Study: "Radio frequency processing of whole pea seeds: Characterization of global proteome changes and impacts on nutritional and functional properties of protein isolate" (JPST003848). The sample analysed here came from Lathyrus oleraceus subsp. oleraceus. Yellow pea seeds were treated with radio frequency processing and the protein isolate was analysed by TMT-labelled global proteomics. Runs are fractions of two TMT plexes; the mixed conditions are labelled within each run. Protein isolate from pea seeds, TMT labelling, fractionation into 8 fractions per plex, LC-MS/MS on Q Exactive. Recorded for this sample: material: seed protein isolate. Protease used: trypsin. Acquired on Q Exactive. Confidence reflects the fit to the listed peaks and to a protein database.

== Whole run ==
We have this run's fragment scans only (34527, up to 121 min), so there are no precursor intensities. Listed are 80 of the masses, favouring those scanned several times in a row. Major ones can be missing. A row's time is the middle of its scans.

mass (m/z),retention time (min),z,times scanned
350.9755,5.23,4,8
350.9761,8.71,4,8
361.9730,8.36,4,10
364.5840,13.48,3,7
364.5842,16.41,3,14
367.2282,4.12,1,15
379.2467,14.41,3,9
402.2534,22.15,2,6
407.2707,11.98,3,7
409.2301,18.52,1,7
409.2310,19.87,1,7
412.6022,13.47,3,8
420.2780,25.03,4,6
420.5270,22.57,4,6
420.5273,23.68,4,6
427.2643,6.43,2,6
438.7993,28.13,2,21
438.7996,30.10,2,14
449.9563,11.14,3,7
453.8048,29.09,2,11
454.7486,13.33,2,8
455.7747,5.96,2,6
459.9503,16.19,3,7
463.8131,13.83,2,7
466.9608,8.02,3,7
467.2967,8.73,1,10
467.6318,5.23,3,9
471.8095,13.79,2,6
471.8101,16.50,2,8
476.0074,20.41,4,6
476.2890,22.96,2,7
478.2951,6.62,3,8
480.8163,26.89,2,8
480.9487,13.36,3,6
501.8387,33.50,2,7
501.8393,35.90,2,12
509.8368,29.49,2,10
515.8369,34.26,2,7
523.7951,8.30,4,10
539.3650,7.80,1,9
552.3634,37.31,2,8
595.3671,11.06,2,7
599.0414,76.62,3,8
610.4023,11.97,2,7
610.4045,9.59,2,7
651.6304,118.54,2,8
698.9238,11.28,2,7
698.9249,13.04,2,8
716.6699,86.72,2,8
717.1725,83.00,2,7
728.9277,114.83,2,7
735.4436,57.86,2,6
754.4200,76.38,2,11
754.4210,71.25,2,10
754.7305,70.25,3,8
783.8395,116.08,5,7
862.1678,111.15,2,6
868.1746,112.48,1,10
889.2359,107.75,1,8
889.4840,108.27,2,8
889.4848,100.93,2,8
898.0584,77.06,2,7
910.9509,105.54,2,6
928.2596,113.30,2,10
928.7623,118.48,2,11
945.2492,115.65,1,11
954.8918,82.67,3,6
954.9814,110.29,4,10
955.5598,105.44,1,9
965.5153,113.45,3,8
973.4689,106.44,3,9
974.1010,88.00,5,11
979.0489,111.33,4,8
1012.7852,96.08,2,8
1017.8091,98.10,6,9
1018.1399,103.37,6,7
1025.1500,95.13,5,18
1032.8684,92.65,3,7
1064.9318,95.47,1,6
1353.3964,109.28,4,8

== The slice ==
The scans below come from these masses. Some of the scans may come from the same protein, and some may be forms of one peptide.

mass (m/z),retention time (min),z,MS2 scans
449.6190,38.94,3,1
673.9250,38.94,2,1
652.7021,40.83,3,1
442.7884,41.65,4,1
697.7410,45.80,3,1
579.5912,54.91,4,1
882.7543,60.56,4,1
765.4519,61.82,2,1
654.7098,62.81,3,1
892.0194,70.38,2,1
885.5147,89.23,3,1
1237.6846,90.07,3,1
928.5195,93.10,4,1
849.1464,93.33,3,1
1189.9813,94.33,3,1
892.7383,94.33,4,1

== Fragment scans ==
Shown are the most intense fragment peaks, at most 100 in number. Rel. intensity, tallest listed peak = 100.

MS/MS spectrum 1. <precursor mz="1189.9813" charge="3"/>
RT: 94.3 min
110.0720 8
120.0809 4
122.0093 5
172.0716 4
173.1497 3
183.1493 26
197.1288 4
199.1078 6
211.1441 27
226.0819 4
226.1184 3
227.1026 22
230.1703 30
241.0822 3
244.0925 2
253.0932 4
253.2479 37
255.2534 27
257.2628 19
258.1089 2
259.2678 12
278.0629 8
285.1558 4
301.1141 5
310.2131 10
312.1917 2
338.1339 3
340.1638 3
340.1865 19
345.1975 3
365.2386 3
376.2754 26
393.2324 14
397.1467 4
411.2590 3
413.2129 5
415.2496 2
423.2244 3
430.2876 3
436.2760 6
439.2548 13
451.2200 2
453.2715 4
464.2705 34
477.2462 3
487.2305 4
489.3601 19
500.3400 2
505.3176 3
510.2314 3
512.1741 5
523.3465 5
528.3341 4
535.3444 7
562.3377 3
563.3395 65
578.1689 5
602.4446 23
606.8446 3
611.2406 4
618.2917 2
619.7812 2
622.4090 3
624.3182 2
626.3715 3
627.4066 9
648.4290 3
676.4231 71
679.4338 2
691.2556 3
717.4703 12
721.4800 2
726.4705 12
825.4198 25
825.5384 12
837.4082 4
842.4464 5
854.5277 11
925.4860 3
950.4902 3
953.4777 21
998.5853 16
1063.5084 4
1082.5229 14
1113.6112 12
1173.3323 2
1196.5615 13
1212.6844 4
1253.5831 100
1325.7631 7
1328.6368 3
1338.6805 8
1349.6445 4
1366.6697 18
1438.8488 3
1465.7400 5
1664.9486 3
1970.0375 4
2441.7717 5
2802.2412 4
Best candidate: [+229.1629]-YAVIC[+45.9877]QENGLVPIVEPEILVDGSHDILK[+229.1629]
Conf.: highly likely
Close rivals: none
Assignments: b9 = 1253.58, b4 = 676.42, b3 = 563.34, b2 = 464.27, intact tag = 230.17, PI internal = 211.14, PI-CO internal = 183.15, y1 = 376.28, b5 = 825.42, y3 = 602.44, EP internal = 227.10, b6 = 953.48, y2 = 489.36, PEI internal = 340.19, b10 = 1366.67, y7 = 998.59, b1 = 393.23, b7 = 1082.52, PIVE internal = 439.25, b8 = 1196.56, y8 = 1113.61, y4 = 717.47, y5 = 854.53, LVP internal = 310.21, a10 = 1338.68, imm(H) = 110.07, C[+45.9877]Q internal = 278.06, y10 = 1325.76, a3 = 535.34, a2 = 436.28, EP-CO internal = 199.11, ENG internal = 301.11, b11 = 1465.74, DGSH internal = 397.15, VP internal = 197.13, HD internal = 253.09, y9 = 1212.68, EN-H2O internal = 226.08, NGL internal = 285.16, NG internal = 172.07, PEIL internal = 453.27, b10-NH3 = 1349.64, y9++ = 606.84, a4 = 648.43, a1 = 365.24, y11 = 1438.85, y13 = 1664.95, a6 = 925.49, EN internal = 244.09, QE internal = 258.11

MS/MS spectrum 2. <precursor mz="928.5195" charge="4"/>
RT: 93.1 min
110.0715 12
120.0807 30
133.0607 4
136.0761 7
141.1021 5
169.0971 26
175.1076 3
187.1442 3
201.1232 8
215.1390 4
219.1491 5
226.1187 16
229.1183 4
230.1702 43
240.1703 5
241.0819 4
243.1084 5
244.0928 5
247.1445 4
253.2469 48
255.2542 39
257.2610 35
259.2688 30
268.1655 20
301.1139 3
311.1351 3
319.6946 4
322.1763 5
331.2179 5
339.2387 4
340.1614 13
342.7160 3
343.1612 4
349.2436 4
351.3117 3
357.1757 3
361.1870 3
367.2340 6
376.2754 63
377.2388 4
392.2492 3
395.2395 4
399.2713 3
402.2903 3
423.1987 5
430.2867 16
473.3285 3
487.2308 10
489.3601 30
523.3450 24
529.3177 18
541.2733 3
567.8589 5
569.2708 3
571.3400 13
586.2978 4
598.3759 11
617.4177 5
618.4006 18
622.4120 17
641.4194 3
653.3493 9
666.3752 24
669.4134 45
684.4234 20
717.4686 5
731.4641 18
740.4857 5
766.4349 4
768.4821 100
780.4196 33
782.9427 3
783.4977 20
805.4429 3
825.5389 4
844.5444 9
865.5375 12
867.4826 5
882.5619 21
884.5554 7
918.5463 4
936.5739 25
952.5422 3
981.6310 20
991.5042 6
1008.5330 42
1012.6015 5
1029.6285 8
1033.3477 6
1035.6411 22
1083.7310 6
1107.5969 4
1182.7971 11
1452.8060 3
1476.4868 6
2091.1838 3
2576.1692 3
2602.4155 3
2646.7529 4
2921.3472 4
Best candidate: (tmt)-TVPAAVPAVVFLSGGQSEEEASVNLNAINQIK(tmt)
Conf.: highly likely
Close rivals: none
Assignments: b6 = 768.48, y1 = 376.28, b5 = 669.41, intact tag = 230.17, imm(F) = 120.08, y2 = 489.36, b8 = 936.57, b9 = 1035.64, VPA internal = 268.17, y4 = 731.46, b2 = 430.29, b7 = 865.54, b4 = 598.38, y5 = 844.54, y7 = 1029.63, VPAV internal = 367.23, y3 = 617.42, a6 = 740.49, GGQ internal = 243.11, b1 = 331.22, y7-NH3 = 1012.60, a2 = 402.29, a5 = 641.42

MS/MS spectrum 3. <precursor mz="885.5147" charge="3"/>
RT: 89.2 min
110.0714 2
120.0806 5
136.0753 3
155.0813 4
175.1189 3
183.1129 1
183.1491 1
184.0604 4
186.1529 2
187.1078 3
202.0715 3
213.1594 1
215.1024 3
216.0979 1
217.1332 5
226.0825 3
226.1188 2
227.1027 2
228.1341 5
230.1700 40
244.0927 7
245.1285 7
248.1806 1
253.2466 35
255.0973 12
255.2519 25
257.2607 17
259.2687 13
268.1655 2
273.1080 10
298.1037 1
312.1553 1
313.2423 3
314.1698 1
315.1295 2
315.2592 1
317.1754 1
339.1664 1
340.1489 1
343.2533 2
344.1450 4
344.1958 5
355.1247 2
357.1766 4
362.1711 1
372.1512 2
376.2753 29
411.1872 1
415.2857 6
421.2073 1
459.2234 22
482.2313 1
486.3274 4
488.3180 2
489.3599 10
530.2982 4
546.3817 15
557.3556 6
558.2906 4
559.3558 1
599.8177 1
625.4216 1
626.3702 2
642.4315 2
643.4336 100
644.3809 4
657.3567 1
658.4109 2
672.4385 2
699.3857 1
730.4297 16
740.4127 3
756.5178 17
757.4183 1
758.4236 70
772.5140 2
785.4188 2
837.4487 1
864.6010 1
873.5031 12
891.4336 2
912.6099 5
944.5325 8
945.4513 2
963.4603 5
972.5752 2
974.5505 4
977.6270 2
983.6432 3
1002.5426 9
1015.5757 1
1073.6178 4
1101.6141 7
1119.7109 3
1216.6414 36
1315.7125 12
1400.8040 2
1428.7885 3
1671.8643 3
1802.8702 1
Best candidate: (tmt)-TAAGK(succ)PFVDVLNEAGVLPGIK(tmt)
Conf.: highly likely
Close rivals: none
Assignments: y4 = 643.43, b5 = 758.42, intact tag = 230.17, b9 = 1216.64, y1 = 376.28, PFVD internal = 459.22, y5 = 756.52, a5 = 730.43, y3 = 546.38, b10 = 1315.71, y2 = 489.36, b7 = 1002.54, PF internal = 245.13, NE internal = 244.09, b8 = 1101.61, y7 = 912.61, PFV internal = 344.20, LN internal = 228.13, imm(F) = 120.08, PF-CO internal = 217.13, a8 = 1073.62, a7 = 974.55, AGK(succ) internal = 357.18, PFVDV internal = 558.29, PG internal = 155.08, y8 = 983.64, VD internal = 215.10, b11 = 1428.79, b5-H2O = 740.41, NE-H2O internal = 226.08, b13 = 1671.86, VD-CO internal = 187.11, NEA internal = 315.13, NEAG internal = 372.15, LPG internal = 268.17, a11 = 1400.80, VDV internal = 314.17, b9-H2O++ = 599.82, NE-CO internal = 216.10, VL internal = 213.16, y4-H2O = 625.42, FVD internal = 362.17

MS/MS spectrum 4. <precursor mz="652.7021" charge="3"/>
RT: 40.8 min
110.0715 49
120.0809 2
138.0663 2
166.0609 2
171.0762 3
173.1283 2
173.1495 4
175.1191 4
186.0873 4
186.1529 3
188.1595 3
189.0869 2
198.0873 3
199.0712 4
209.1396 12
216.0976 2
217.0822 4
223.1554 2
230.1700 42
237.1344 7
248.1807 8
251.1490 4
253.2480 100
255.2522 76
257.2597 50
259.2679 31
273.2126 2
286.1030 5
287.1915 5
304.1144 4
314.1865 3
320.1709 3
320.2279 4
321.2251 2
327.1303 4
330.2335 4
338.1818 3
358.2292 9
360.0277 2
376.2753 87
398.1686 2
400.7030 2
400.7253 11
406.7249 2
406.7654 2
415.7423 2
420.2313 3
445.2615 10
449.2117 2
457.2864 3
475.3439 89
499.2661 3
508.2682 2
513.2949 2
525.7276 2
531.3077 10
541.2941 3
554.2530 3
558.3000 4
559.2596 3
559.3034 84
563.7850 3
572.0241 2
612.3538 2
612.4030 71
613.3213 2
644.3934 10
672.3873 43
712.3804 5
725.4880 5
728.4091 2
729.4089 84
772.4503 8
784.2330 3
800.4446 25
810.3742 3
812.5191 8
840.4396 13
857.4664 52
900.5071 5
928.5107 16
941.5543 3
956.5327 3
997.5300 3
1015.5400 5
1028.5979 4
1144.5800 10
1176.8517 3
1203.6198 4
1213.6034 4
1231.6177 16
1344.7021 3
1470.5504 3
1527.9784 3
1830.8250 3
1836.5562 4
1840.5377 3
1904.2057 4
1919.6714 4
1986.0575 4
Best candidate: (tmt)-GASNLGAGASESLHVK(tmt)
Conf.: almost certain
Close rivals: none
Assignments: y2 = 475.34, y1 = 376.28, b6 = 729.41, b4 = 559.30, y3 = 612.40, b8 = 857.47, imm(H) = 110.07, b5 = 672.39, intact tag = 230.17, b7 = 800.44, b9 = 928.51, b12 = 1231.62, b8-NH3 = 840.44, HV-CO internal = 209.14, b11 = 1144.58, a5 = 644.39, b3 = 445.26, a4 = 531.31, b2 = 358.23, a7 = 772.45, y5 = 812.52, HV internal = 237.13, a9 = 900.51, SES-H2O internal = 286.10, y4 = 725.49, b6-NH3 = 712.38, b10 = 1015.54, b1 = 287.19, b12-H2O = 1213.60, a2 = 330.23, a12 = 1203.62, SE-H2O internal = 199.07, SES internal = 304.11, y7 = 1028.60, SE internal = 217.08, GAG internal = 186.09, LH internal = 251.15, GAS-H2O internal = 198.09, b13 = 1344.70, y6 = 941.55, SLH internal = 338.18, b10-H2O = 997.53, b4-H2O = 541.29, SLH-H2O internal = 320.17, GAS internal = 216.10, LH-CO internal = 223.16, y5++ = 406.77, SE-CO internal = 189.09

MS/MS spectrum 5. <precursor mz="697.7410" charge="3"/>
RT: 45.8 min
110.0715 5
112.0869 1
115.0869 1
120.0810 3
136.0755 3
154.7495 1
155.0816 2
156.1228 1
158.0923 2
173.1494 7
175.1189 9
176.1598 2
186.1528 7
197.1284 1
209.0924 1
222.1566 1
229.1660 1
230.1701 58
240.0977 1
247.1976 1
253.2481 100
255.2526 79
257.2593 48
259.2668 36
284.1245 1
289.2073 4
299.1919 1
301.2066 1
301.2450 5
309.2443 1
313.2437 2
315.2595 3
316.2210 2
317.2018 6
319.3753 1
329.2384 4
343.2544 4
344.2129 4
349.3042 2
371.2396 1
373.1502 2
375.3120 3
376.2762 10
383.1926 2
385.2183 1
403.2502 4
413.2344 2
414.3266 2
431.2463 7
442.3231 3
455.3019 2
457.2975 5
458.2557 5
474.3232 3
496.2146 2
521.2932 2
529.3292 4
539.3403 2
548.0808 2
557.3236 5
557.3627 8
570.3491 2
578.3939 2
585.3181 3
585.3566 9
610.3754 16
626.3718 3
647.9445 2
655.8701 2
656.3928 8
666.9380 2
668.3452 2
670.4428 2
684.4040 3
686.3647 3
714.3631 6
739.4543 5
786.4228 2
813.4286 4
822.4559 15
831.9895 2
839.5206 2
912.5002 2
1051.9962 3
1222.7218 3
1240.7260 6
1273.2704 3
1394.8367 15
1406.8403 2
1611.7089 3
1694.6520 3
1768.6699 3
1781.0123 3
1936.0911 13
Best candidate: (tmt)-SNPGEVVK(tmt)PDSFK(tmt)
Conf.: highly likely
Close rivals: none
Assignments: intact tag = 230.17, y3 = 610.38, y5 = 822.46, y1 = 376.28, b2 = 431.25, b1 = 317.20, b5 = 714.36, a4 = 557.32, a1 = 289.21, a2 = 403.25, b6 = 813.43, a5 = 686.36, b8-H2O++ = 626.37, b4 = 585.32, imm(F) = 120.08, b7 = 912.50, b2-H2O = 413.23

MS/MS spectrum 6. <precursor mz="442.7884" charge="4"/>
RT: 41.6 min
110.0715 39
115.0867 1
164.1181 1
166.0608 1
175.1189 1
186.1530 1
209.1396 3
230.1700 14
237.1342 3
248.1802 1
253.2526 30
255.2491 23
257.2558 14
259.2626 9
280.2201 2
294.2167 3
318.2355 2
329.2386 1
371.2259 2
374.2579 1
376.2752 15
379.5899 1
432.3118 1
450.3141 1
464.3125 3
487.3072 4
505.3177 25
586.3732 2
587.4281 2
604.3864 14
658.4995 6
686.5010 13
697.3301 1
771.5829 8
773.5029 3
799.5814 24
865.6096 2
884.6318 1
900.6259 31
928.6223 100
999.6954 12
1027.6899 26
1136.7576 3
Best candidate: (tmt)-K(tmt)VLEVHVEK(tmt)
Conf.: almost certain
Close rivals: none
Assignments: b4 = 928.62, imm(H) = 110.07, a4 = 900.63, b5 = 1027.69, y2 = 505.32, b3 = 799.58, y1 = 376.28, y3 = 604.39, intact tag = 230.17, b2 = 686.50, a5 = 999.70, a3 = 771.58, a2 = 658.50, y2-H2O = 487.31, b1++ = 294.22, VH internal = 237.13, VH-CO internal = 209.14, y3-H2O = 586.37, y4++ = 371.23, b1 = 587.43

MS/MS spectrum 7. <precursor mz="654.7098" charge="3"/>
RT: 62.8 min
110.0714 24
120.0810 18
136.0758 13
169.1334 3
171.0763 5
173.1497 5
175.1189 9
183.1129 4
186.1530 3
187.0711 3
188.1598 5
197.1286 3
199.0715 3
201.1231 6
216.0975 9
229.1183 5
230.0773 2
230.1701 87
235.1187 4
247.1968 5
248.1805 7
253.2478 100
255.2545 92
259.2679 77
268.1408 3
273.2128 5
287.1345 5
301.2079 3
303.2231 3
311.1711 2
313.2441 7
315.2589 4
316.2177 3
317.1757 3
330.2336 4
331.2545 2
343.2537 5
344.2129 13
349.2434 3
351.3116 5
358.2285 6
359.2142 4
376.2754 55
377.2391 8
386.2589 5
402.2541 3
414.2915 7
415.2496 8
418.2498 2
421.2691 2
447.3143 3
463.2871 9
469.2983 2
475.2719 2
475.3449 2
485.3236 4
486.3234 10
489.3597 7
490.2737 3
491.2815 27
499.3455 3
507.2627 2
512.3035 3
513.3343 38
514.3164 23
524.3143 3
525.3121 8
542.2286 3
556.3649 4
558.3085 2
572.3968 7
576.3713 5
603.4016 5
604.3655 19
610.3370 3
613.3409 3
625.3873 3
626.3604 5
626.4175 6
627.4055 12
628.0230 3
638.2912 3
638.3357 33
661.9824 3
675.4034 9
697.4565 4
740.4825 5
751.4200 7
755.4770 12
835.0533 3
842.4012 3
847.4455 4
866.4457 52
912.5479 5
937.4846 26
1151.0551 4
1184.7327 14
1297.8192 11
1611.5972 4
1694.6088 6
Best candidate: (tmt)-TSGYLDALSQAIHK(tmt)
Conf.: almost certain
Close rivals: none
Assignments: intact tag = 230.17, y1 = 376.28, b6 = 866.45, y2 = 513.33, b4 = 638.34, b7 = 937.48, imm(H) = 110.07, imm(Y) = 136.08, b5 = 751.42, y3 = 626.42, SQA internal = 287.13, y6 = 912.55, y4 = 697.46, a4 = 610.34, a1 = 303.22, b3 = 475.27, b2 = 418.25

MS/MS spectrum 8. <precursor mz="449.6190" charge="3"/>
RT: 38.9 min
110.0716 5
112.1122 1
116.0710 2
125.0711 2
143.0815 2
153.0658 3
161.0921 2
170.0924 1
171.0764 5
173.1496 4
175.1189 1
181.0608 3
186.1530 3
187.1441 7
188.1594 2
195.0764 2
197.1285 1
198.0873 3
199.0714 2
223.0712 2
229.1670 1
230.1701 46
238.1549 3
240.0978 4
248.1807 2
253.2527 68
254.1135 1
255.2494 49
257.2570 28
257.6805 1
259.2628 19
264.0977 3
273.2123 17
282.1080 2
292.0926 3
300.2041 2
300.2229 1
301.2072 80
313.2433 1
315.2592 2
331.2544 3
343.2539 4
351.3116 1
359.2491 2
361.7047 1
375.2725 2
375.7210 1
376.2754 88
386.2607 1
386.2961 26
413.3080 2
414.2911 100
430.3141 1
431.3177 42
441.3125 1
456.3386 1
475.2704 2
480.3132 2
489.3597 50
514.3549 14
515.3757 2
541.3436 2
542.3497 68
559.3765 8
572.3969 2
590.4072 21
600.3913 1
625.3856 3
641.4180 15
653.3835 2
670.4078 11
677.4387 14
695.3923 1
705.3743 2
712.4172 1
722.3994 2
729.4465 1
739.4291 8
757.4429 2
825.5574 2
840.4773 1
Best candidate: (tmt)-ALQQSTLK(tmt)
Conf.: almost certain
Close rivals: none
Assignments: b2 = 414.29, y1 = 376.28, b1 = 301.21, b3 = 542.35, y2 = 489.36, intact tag = 230.17, a2 = 386.30, y3 = 590.41, a1 = 273.21, a3 = 514.35, y4 = 677.44, b4 = 670.41, b5-H2O = 739.43, b4-NH3 = 653.38, y1-NH3 = 359.25, b5 = 757.44, y3-H2O = 572.40, b6-H2O = 840.48, a5 = 729.45

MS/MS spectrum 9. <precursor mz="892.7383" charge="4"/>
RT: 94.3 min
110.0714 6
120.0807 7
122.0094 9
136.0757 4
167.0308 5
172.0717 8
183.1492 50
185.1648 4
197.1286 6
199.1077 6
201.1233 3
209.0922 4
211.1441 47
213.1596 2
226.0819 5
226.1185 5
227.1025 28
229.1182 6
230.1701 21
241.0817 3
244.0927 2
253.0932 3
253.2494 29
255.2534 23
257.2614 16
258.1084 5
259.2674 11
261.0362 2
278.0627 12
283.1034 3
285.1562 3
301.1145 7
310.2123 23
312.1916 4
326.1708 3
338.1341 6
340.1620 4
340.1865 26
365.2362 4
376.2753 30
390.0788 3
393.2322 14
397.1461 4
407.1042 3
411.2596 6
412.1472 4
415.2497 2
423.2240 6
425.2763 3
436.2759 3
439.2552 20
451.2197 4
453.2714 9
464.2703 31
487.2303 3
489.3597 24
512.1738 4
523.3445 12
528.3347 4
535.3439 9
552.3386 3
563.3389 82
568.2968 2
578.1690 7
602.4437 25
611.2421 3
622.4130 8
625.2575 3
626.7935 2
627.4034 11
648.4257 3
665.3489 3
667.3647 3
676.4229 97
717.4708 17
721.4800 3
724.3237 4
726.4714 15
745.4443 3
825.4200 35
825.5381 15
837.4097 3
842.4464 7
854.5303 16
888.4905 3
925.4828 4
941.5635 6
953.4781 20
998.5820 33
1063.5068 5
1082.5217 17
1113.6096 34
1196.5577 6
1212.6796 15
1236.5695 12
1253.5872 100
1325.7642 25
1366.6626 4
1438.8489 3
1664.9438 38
Same neutral mass as scan 1, in a different charge state and at about the same time. Recurring here: that scan's y4, y5, y7, y8, y9, y10, y11 and y13.
Best candidate: [+229.1629]-YAVIC[+45.9877]QENGLVPIVEPEILVDGSHDILK[+229.1629]
Conf.: highly likely
Close rivals: none
Assignments: b9 = 1253.59, b4 = 676.42, b3 = 563.34, PI-CO internal = 183.15, PI internal = 211.14, y13 = 1664.94, b5 = 825.42, y8 = 1113.61, y7 = 998.58, b2 = 464.27, y1 = 376.28, EP internal = 227.10, PEI internal = 340.19, y3 = 602.44, y10 = 1325.76, y2 = 489.36, LVP internal = 310.21, intact tag = 230.17, PIVE internal = 439.26, b6 = 953.48, b7 = 1082.52, y4 = 717.47, y5 = 854.53, y9 = 1212.68, b1 = 393.23, b9-NH3 = 1236.57, C[+45.9877]Q internal = 278.06, a3 = 535.34, PEIL internal = 453.27, NG internal = 172.07, ENG internal = 301.11, EP-CO internal = 199.11, VP internal = 197.13, y6 = 941.56, VE internal = 229.12, b8 = 1196.56, imm(H) = 110.07, EN-H2O internal = 226.08, QE internal = 258.11, a1 = 365.24, a6 = 925.48, DGSH internal = 397.15, EP-H2O internal = 209.09, imm(Y) = 136.08, b10 = 1366.66, VI-CO internal = 185.16, y11 = 1438.85, a4 = 648.43, a2 = 436.28, HD internal = 253.09, PEILV internal = 552.34, PIVEPE internal = 665.35, NGL internal = 285.16, PEILVD internal = 667.36, C[+45.9877]QE internal = 407.10, ENG-H2O internal = 283.10, VE-CO internal = 201.12, VEP internal = 326.17, EN internal = 244.09, VI internal = 213.16

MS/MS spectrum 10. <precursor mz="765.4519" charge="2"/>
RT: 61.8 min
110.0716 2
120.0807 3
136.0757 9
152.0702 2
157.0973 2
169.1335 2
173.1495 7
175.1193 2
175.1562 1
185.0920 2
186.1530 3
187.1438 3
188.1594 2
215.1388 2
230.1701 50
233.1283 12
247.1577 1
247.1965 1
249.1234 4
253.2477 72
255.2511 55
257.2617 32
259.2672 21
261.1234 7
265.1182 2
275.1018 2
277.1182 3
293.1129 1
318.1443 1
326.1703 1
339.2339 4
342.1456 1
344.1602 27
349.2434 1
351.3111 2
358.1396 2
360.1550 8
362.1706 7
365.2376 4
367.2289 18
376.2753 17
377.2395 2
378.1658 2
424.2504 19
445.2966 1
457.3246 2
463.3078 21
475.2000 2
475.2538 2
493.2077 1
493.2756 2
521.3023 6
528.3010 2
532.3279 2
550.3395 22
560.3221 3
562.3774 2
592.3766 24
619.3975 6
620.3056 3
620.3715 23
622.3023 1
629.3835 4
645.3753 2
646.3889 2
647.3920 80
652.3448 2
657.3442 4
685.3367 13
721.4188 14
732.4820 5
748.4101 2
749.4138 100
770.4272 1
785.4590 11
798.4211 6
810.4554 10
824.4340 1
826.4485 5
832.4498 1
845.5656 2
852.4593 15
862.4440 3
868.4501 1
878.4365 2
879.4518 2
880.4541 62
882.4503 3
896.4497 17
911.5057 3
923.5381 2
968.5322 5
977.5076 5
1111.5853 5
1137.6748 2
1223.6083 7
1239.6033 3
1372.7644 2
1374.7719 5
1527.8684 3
Best candidate: (tmt)-YYEILGVSK(tmt)
Conf.: highly likely
Close rivals: none
Assignments: intact tag = 230.17, y2 = 463.31, y1 = 376.28, b3 = 685.34, imm(Y) = 136.08, y4 = 619.40, b4 = 798.42, y5 = 732.48, b6 = 968.53, a1 = 365.24, a3 = 657.34, b5 = 911.51, y8 = 1137.67, y3 = 562.38, y6 = 845.57, a2 = 528.30, a4 = 770.43, y2-H2O = 445.30
Further peaks fit a co-eluting peptide: (tmt)-HGPVEM(ox)PYTLLYPSSK(tmt)/3 at m/z 765.08, with b2 = 424.25, b3 = 521.30, y3 = 550.34, b4 = 620.37, y4 = 647.39, b5 = 749.41, y5 = 810.46, b6 = 896.45, y6 = 923.54

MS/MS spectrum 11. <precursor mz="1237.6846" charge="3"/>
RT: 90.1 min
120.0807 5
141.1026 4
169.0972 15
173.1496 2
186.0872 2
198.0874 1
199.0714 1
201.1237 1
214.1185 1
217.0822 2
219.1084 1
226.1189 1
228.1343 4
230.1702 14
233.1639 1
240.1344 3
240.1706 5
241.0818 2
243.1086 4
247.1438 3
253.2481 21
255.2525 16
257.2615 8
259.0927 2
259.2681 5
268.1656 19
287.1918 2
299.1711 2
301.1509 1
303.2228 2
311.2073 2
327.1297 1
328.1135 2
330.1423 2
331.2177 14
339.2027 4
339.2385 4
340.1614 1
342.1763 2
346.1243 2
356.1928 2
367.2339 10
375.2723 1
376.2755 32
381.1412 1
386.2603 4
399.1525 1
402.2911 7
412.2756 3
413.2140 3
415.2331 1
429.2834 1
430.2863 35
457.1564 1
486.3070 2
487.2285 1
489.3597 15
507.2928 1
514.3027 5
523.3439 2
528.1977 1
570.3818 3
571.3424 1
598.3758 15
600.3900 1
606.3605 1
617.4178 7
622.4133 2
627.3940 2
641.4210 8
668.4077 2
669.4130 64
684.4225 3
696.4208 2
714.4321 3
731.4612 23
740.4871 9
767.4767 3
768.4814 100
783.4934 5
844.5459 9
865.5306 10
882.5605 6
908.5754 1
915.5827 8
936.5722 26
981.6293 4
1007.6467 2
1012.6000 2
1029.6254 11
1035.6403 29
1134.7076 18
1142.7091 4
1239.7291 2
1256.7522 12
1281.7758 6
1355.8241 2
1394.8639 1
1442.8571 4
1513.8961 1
The same neutral mass as scan 2, at another charge, but 3 min earlier. Shared peaks include scan 2's b8, b9, y1, y2, y3, y4, y5 and y7.
Best candidate: (tmt)-TVPAAVPAVVFLSGGQSEEEASVNLNAINQIK(tmt)
Conf.: almost certain
Close rivals: none
Assignments: b6 = 768.48, b5 = 669.41, b2 = 430.29, y1 = 376.28, b9 = 1035.64, b8 = 936.57, y4 = 731.46, VPA internal = 268.17, b10 = 1134.71, b4 = 598.38, y2 = 489.36, PA internal = 169.10, b1 = 331.22, intact tag = 230.17, y9 = 1256.75, y7 = 1029.63, b7 = 865.53, VPAV internal = 367.23, a6 = 740.49, y5 = 844.55, y6 = 915.58, a5 = 641.42, y3 = 617.42, a2 = 402.29, b11 = 1281.78, PAVVF internal = 514.30, imm(F) = 120.08, PA-CO internal = 141.10, y8 = 1142.71, y11 = 1442.86, VPAA internal = 339.20, NQ internal = 243.11, NL internal = 228.13, PAA internal = 240.13, b2-H2O = 412.28, y4-NH3 = 714.43, NLNA internal = 413.21, a4 = 570.38, VF internal = 247.14, SGGQ internal = 330.14, a9 = 1007.65, LNA internal = 299.17, GQ internal = 186.09, EE-H2O internal = 241.08, y10 = 1355.82, EE internal = 259.09, SEE internal = 346.12, y9-NH3 = 1239.73, a1 = 303.22, NLN internal = 342.18, y7-NH3 = 1012.60, SE internal = 217.08, INQ internal = 356.19, SEE-H2O internal = 328.11, SE-H2O internal = 199.07, y3-NH3 = 600.39, PAAVPA internal = 507.29, b12 = 1394.86, a8 = 908.58, LS internal = 201.12, VN internal = 214.12, y12 = 1513.90, SVN internal = 301.15

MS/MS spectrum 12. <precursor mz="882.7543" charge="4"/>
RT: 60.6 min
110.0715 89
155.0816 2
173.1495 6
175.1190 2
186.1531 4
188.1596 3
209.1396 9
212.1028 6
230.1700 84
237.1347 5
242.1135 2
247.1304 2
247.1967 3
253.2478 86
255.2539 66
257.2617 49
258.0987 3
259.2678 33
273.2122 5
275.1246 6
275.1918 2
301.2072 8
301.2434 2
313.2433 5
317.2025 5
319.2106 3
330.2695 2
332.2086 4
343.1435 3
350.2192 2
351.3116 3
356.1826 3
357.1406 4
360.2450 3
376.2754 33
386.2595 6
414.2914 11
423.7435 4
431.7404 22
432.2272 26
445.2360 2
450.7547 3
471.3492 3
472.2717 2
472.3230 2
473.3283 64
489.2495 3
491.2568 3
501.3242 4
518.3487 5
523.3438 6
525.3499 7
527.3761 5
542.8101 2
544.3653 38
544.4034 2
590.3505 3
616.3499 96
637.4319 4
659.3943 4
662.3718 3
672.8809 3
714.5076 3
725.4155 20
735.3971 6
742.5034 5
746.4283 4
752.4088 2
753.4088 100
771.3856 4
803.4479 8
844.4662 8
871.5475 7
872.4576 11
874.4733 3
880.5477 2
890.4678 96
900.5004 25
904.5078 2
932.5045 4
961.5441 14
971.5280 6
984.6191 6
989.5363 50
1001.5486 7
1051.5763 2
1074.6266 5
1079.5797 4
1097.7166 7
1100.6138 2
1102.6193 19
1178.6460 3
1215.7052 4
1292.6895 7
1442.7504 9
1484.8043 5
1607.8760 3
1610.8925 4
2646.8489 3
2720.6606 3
Best candidate: (tmt)-ALSDHHVILEGTLLK(tmt)PNMVTPGSDAPK(tmt)
Conf.: almost certain
Close rivals: none
Assignments: b5 = 753.41, b4 = 616.35, b6 = 890.47, imm(H) = 110.07, intact tag = 230.17, y2 = 473.33, b7 = 989.54, y3 = 544.37, y1 = 376.28, y7 = 900.50, a5 = 725.42, b8 = 1102.62, a7 = 961.54, b2 = 414.29, b6-H2O = 872.46, y12 = 1442.75, HV-CO internal = 209.14, b1 = 301.21, y6 = 803.45, y8 = 1001.55, b5-H2O = 735.40, HH internal = 275.12, PN internal = 212.10, b7-H2O = 971.53, b12-H2O = 1484.80, a8 = 1074.63, HV internal = 237.13, a1 = 273.21, b3 = 501.32, y4 = 659.39, PGSD internal = 357.14, b9 = 1215.71, y5 = 746.43, b10++ = 672.88, PNM internal = 343.14, LK(tmt) internal = 471.35, y7++ = 450.75, b26+++ = 1051.58, PG internal = 155.08, y9 = 1100.61, b8-H2O++ = 542.81, PGS internal = 242.11, HVI internal = 350.22, HH-CO internal = 247.13

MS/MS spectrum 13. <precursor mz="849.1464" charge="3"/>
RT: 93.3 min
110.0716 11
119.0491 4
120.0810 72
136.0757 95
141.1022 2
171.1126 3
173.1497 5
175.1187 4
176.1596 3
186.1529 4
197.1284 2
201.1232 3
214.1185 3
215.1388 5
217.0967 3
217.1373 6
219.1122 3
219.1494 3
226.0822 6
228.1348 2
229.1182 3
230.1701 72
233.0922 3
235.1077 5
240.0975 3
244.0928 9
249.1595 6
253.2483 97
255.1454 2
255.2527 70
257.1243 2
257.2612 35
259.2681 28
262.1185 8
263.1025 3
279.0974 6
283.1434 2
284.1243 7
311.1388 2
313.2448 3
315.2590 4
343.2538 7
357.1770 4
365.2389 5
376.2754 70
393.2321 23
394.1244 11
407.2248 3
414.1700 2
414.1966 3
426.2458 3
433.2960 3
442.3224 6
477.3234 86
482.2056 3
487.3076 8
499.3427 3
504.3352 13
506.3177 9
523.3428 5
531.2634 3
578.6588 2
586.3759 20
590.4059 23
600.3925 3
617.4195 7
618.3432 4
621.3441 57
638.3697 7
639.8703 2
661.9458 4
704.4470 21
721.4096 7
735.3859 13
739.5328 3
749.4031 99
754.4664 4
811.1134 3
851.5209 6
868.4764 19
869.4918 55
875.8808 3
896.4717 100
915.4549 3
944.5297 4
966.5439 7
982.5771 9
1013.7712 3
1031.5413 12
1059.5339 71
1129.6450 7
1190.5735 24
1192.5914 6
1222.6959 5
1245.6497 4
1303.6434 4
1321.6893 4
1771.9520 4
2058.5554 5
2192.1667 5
Best candidate: (tmt)-LVGSPADIFVNELTDQLQK(tmt)
Conf.: almost certain
Close rivals: none
Assignments: imm(F) = 120.08, intact tag = 230.17, y1 = 376.28, b7 = 869.49, b4 = 586.38, y2 = 504.34, b8 = 982.58, y2-NH3 = 487.31, y3 = 617.42, PAD internal = 284.12, b9 = 1129.65, b1 = 343.25, b2 = 442.32, NEL internal = 357.18, b6 = 754.47, a1 = 315.26, y6-NH3 = 944.53, b3 = 499.34, y3-NH3 = 600.39

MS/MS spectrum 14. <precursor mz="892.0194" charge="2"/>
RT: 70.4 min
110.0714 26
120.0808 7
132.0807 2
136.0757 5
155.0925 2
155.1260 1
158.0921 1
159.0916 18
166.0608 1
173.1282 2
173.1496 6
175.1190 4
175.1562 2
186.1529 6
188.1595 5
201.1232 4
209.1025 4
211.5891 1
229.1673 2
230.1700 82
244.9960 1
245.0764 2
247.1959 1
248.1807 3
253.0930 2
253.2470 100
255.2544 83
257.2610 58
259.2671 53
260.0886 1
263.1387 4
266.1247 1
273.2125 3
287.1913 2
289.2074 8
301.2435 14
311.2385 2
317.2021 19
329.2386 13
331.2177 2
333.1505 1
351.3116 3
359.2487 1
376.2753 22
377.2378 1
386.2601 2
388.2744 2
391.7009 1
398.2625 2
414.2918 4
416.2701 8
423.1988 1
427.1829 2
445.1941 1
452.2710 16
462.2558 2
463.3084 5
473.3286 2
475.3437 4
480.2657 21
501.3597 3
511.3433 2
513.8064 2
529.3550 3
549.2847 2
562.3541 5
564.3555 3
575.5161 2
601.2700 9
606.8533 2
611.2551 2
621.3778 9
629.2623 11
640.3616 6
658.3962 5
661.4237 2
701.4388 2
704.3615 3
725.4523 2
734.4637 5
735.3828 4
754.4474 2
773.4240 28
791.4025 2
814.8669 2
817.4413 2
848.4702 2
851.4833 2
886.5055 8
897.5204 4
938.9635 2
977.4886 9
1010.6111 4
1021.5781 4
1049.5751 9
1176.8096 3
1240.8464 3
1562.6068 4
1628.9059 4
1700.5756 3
Best candidate: (tmt)-VSLEDLYLGTSK(tmt)
Conf.: almost certain
Close rivals: none
Assignments: intact tag = 230.17, b5 = 773.42, y1 = 376.28, a1 = 301.24, b1 = 329.24, b7 = 1049.58, y4 = 621.38, b2 = 416.27, b6 = 886.51, imm(Y) = 136.08, b4 = 658.40, y2 = 463.31, y5 = 734.46, y7 = 1010.61, a7 = 1021.58, y6 = 897.52, y3 = 564.36, b3 = 529.36, a3 = 501.36, b3-H2O = 511.34, b2-H2O = 398.26, a2 = 388.27, y1-NH3 = 359.25

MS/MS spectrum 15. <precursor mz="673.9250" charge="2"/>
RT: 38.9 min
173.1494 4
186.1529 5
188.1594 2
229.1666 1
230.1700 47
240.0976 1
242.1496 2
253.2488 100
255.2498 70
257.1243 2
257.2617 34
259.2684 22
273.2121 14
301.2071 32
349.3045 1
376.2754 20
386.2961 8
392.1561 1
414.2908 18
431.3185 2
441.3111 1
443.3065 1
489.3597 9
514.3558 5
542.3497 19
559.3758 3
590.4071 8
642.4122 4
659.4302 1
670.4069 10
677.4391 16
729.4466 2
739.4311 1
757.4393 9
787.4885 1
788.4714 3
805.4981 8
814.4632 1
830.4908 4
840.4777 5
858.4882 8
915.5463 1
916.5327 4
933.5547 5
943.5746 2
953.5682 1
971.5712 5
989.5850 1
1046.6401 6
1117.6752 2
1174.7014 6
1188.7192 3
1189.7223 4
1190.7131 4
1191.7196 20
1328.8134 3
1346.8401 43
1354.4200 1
The same neutral mass as scan 8, at another charge and at about the same time. Recurring here: scan 8's b2, b3, b4, b5, y1, y2, y3 and y4.
Best candidate: (tmt)-ALQQSTLK(tmt)
Conf.: almost certain
Close rivals: none
Assignments: intact tag = 230.17, precursor = 1346.84, b1 = 301.21, y1 = 376.28, b3 = 542.35, b2 = 414.29, y4 = 677.44, a1 = 273.21, b4 = 670.41, b5 = 757.44, y2 = 489.36, y5 = 805.50, y3 = 590.41, b6 = 858.49, a2 = 386.30, y7 = 1046.64, y6 = 933.55, a3 = 514.36, b6-H2O = 840.48, b7 = 971.57, a4 = 642.41, y6-NH3 = 916.53, a6 = 830.49, y5-NH3 = 788.47, a5 = 729.45, a7 = 943.57, b7-H2O = 953.57, b5-H2O = 739.43, y6-H2O = 915.55, y4-H2O = 659.43, y5-H2O = 787.49

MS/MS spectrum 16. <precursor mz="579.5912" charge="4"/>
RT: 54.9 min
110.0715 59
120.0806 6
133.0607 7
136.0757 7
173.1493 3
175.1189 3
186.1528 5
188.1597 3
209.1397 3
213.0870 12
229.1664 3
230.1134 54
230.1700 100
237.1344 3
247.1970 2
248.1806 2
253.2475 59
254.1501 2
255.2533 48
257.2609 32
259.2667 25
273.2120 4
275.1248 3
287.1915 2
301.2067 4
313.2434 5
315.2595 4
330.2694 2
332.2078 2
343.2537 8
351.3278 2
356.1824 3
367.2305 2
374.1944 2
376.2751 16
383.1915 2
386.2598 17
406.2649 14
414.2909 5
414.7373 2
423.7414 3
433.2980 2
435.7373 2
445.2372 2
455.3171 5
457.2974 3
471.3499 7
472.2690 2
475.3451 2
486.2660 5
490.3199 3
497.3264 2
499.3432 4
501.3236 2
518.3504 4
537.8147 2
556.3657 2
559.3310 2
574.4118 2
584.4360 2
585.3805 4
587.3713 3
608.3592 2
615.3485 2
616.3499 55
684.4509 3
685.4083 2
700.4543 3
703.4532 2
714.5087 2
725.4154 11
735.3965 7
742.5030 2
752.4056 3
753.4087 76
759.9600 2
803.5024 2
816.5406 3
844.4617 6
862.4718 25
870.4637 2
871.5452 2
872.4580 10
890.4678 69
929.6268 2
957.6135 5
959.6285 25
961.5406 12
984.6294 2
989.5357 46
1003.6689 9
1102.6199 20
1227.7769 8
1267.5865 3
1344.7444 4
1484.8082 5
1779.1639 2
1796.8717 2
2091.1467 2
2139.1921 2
Relative to scan 12, this peptide measures about 1212.65 Da lighter. Shared peaks include scan 12's b1, b2, b3, b4, b5, b6, b7 and b8.
Best candidate: (tmt)-ALSDHHVILEGTLLK(tmt)PN
Conf.: almost certain
Close rivals: none
Assignments: intact tag = 230.17, b5 = 753.41, b6 = 890.47, imm(H) = 110.07, b4 = 616.35, y2 = 230.11, b7 = 989.54, a6 = 862.47, b8 = 1102.62, a7 = 961.54, y2-NH3 = 213.09, a5 = 725.42, b6-H2O = 872.46, b5-H2O = 735.40, LK(tmt) internal = 471.35, y1 = 133.06, b7-H2O++ = 486.27, b2 = 414.29, K(tmt)P internal = 455.32, b12-H2O = 1484.81, a1 = 273.21, b10 = 1344.74, b1 = 301.21, HV internal = 237.13, HV-CO internal = 209.14, HH internal = 275.12, y3 = 587.37, y4 = 700.45, b9++ = 608.36, b3 = 501.32, LLK(tmt) internal = 584.44, HHV internal = 374.19

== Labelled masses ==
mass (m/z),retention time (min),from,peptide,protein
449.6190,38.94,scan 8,(tmt)-ALQQSTLK(tmt),"Fructose-bisphosphate aldolase, cytoplasmic isozyme 2 (P46257)"
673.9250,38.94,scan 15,(tmt)-ALQQSTLK(tmt),"Fructose-bisphosphate aldolase, cytoplasmic isozyme 2 (P46257)"
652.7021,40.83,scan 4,(tmt)-GASNLGAGASESLHVK(tmt),"Fructose-bisphosphate aldolase, cytoplasmic isozyme 2 (P46257)"
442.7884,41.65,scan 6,(tmt)-K(tmt)VLEVHVEK(tmt),Uncharacterized protein (A0A9D4VVK0)
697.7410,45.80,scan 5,(tmt)-SNPGEVVK(tmt)PDSFK(tmt),Uncharacterized protein (A0A9D4VVK0)
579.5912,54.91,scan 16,(tmt)-ALSDHHVILEGTLLK(tmt)PN,"Fructose-bisphosphate aldolase, cytoplasmic isozyme 2 (P46257)"
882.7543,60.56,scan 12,(tmt)-ALSDHHVILEGTLLK(tmt)PNMVTPGSDAPK(tmt),"Fructose-bisphosphate aldolase, cytoplasmic isozyme 2 (P46257)"
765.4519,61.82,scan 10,(tmt)-YYEILGVSK(tmt),Uncharacterized protein (A0A9D4VVK0)
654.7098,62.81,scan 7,(tmt)-TSGYLDALSQAIHK(tmt),Uncharacterized protein (A0A9D4VXT3)
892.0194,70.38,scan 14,(tmt)-VSLEDLYLGTSK(tmt),Uncharacterized protein (A0A9D4VVK0)
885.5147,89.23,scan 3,(tmt)-TAAGK(succ)PFVDVLNEAGVLPGIK(tmt),"Fructose-bisphosphate aldolase, cytoplasmic isozyme 2 (P46257)"
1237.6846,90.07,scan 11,(tmt)-TVPAAVPAVVFLSGGQSEEEASVNLNAINQIK(tmt),"Fructose-bisphosphate aldolase, cytoplasmic isozyme 2 (P46257)"
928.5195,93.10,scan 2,(tmt)-TVPAAVPAVVFLSGGQSEEEASVNLNAINQIK(tmt),"Fructose-bisphosphate aldolase, cytoplasmic isozyme 2 (P46257)"
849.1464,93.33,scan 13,(tmt)-LVGSPADIFVNELTDQLQK(tmt),Uncharacterized protein (A0A9D4VXT3)
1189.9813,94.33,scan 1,[+229.1629]-YAVIC[+45.9877]QENGLVPIVEPEILVDGSHDILK[+229.1629],"Fructose-bisphosphate aldolase, cytoplasmic isozyme 2 (P46257)"
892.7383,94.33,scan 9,[+229.1629]-YAVIC[+45.9877]QENGLVPIVEPEILVDGSHDILK[+229.1629],"Fructose-bisphosphate aldolase, cytoplasmic isozyme 2 (P46257)"

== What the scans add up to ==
- Scans 1, 2, 3, 4, 8, 9, 11, 12, 15 and 16: 7 peptides of Fructose-bisphosphate aldolase, cytoplasmic isozyme 2 (P46257). These scans cover residues 84-104, 170-197, 212-238, 255-286, 300-307 and 340-355 of its 359 residues.
- Scans 5, 6, 10 and 14: 4 peptides of Uncharacterized protein (KIW84_075518, A0A9D4VVK0). These scans cover residues 14-22, 125-136, 218-226 and 301-313 of its 415 residues.
- Scans 7 and 13: 2 peptides of Uncharacterized protein (KIW84_075956, A0A9D4VXT3). These scans cover residues 10-23 and 220-238 of its 358 residues.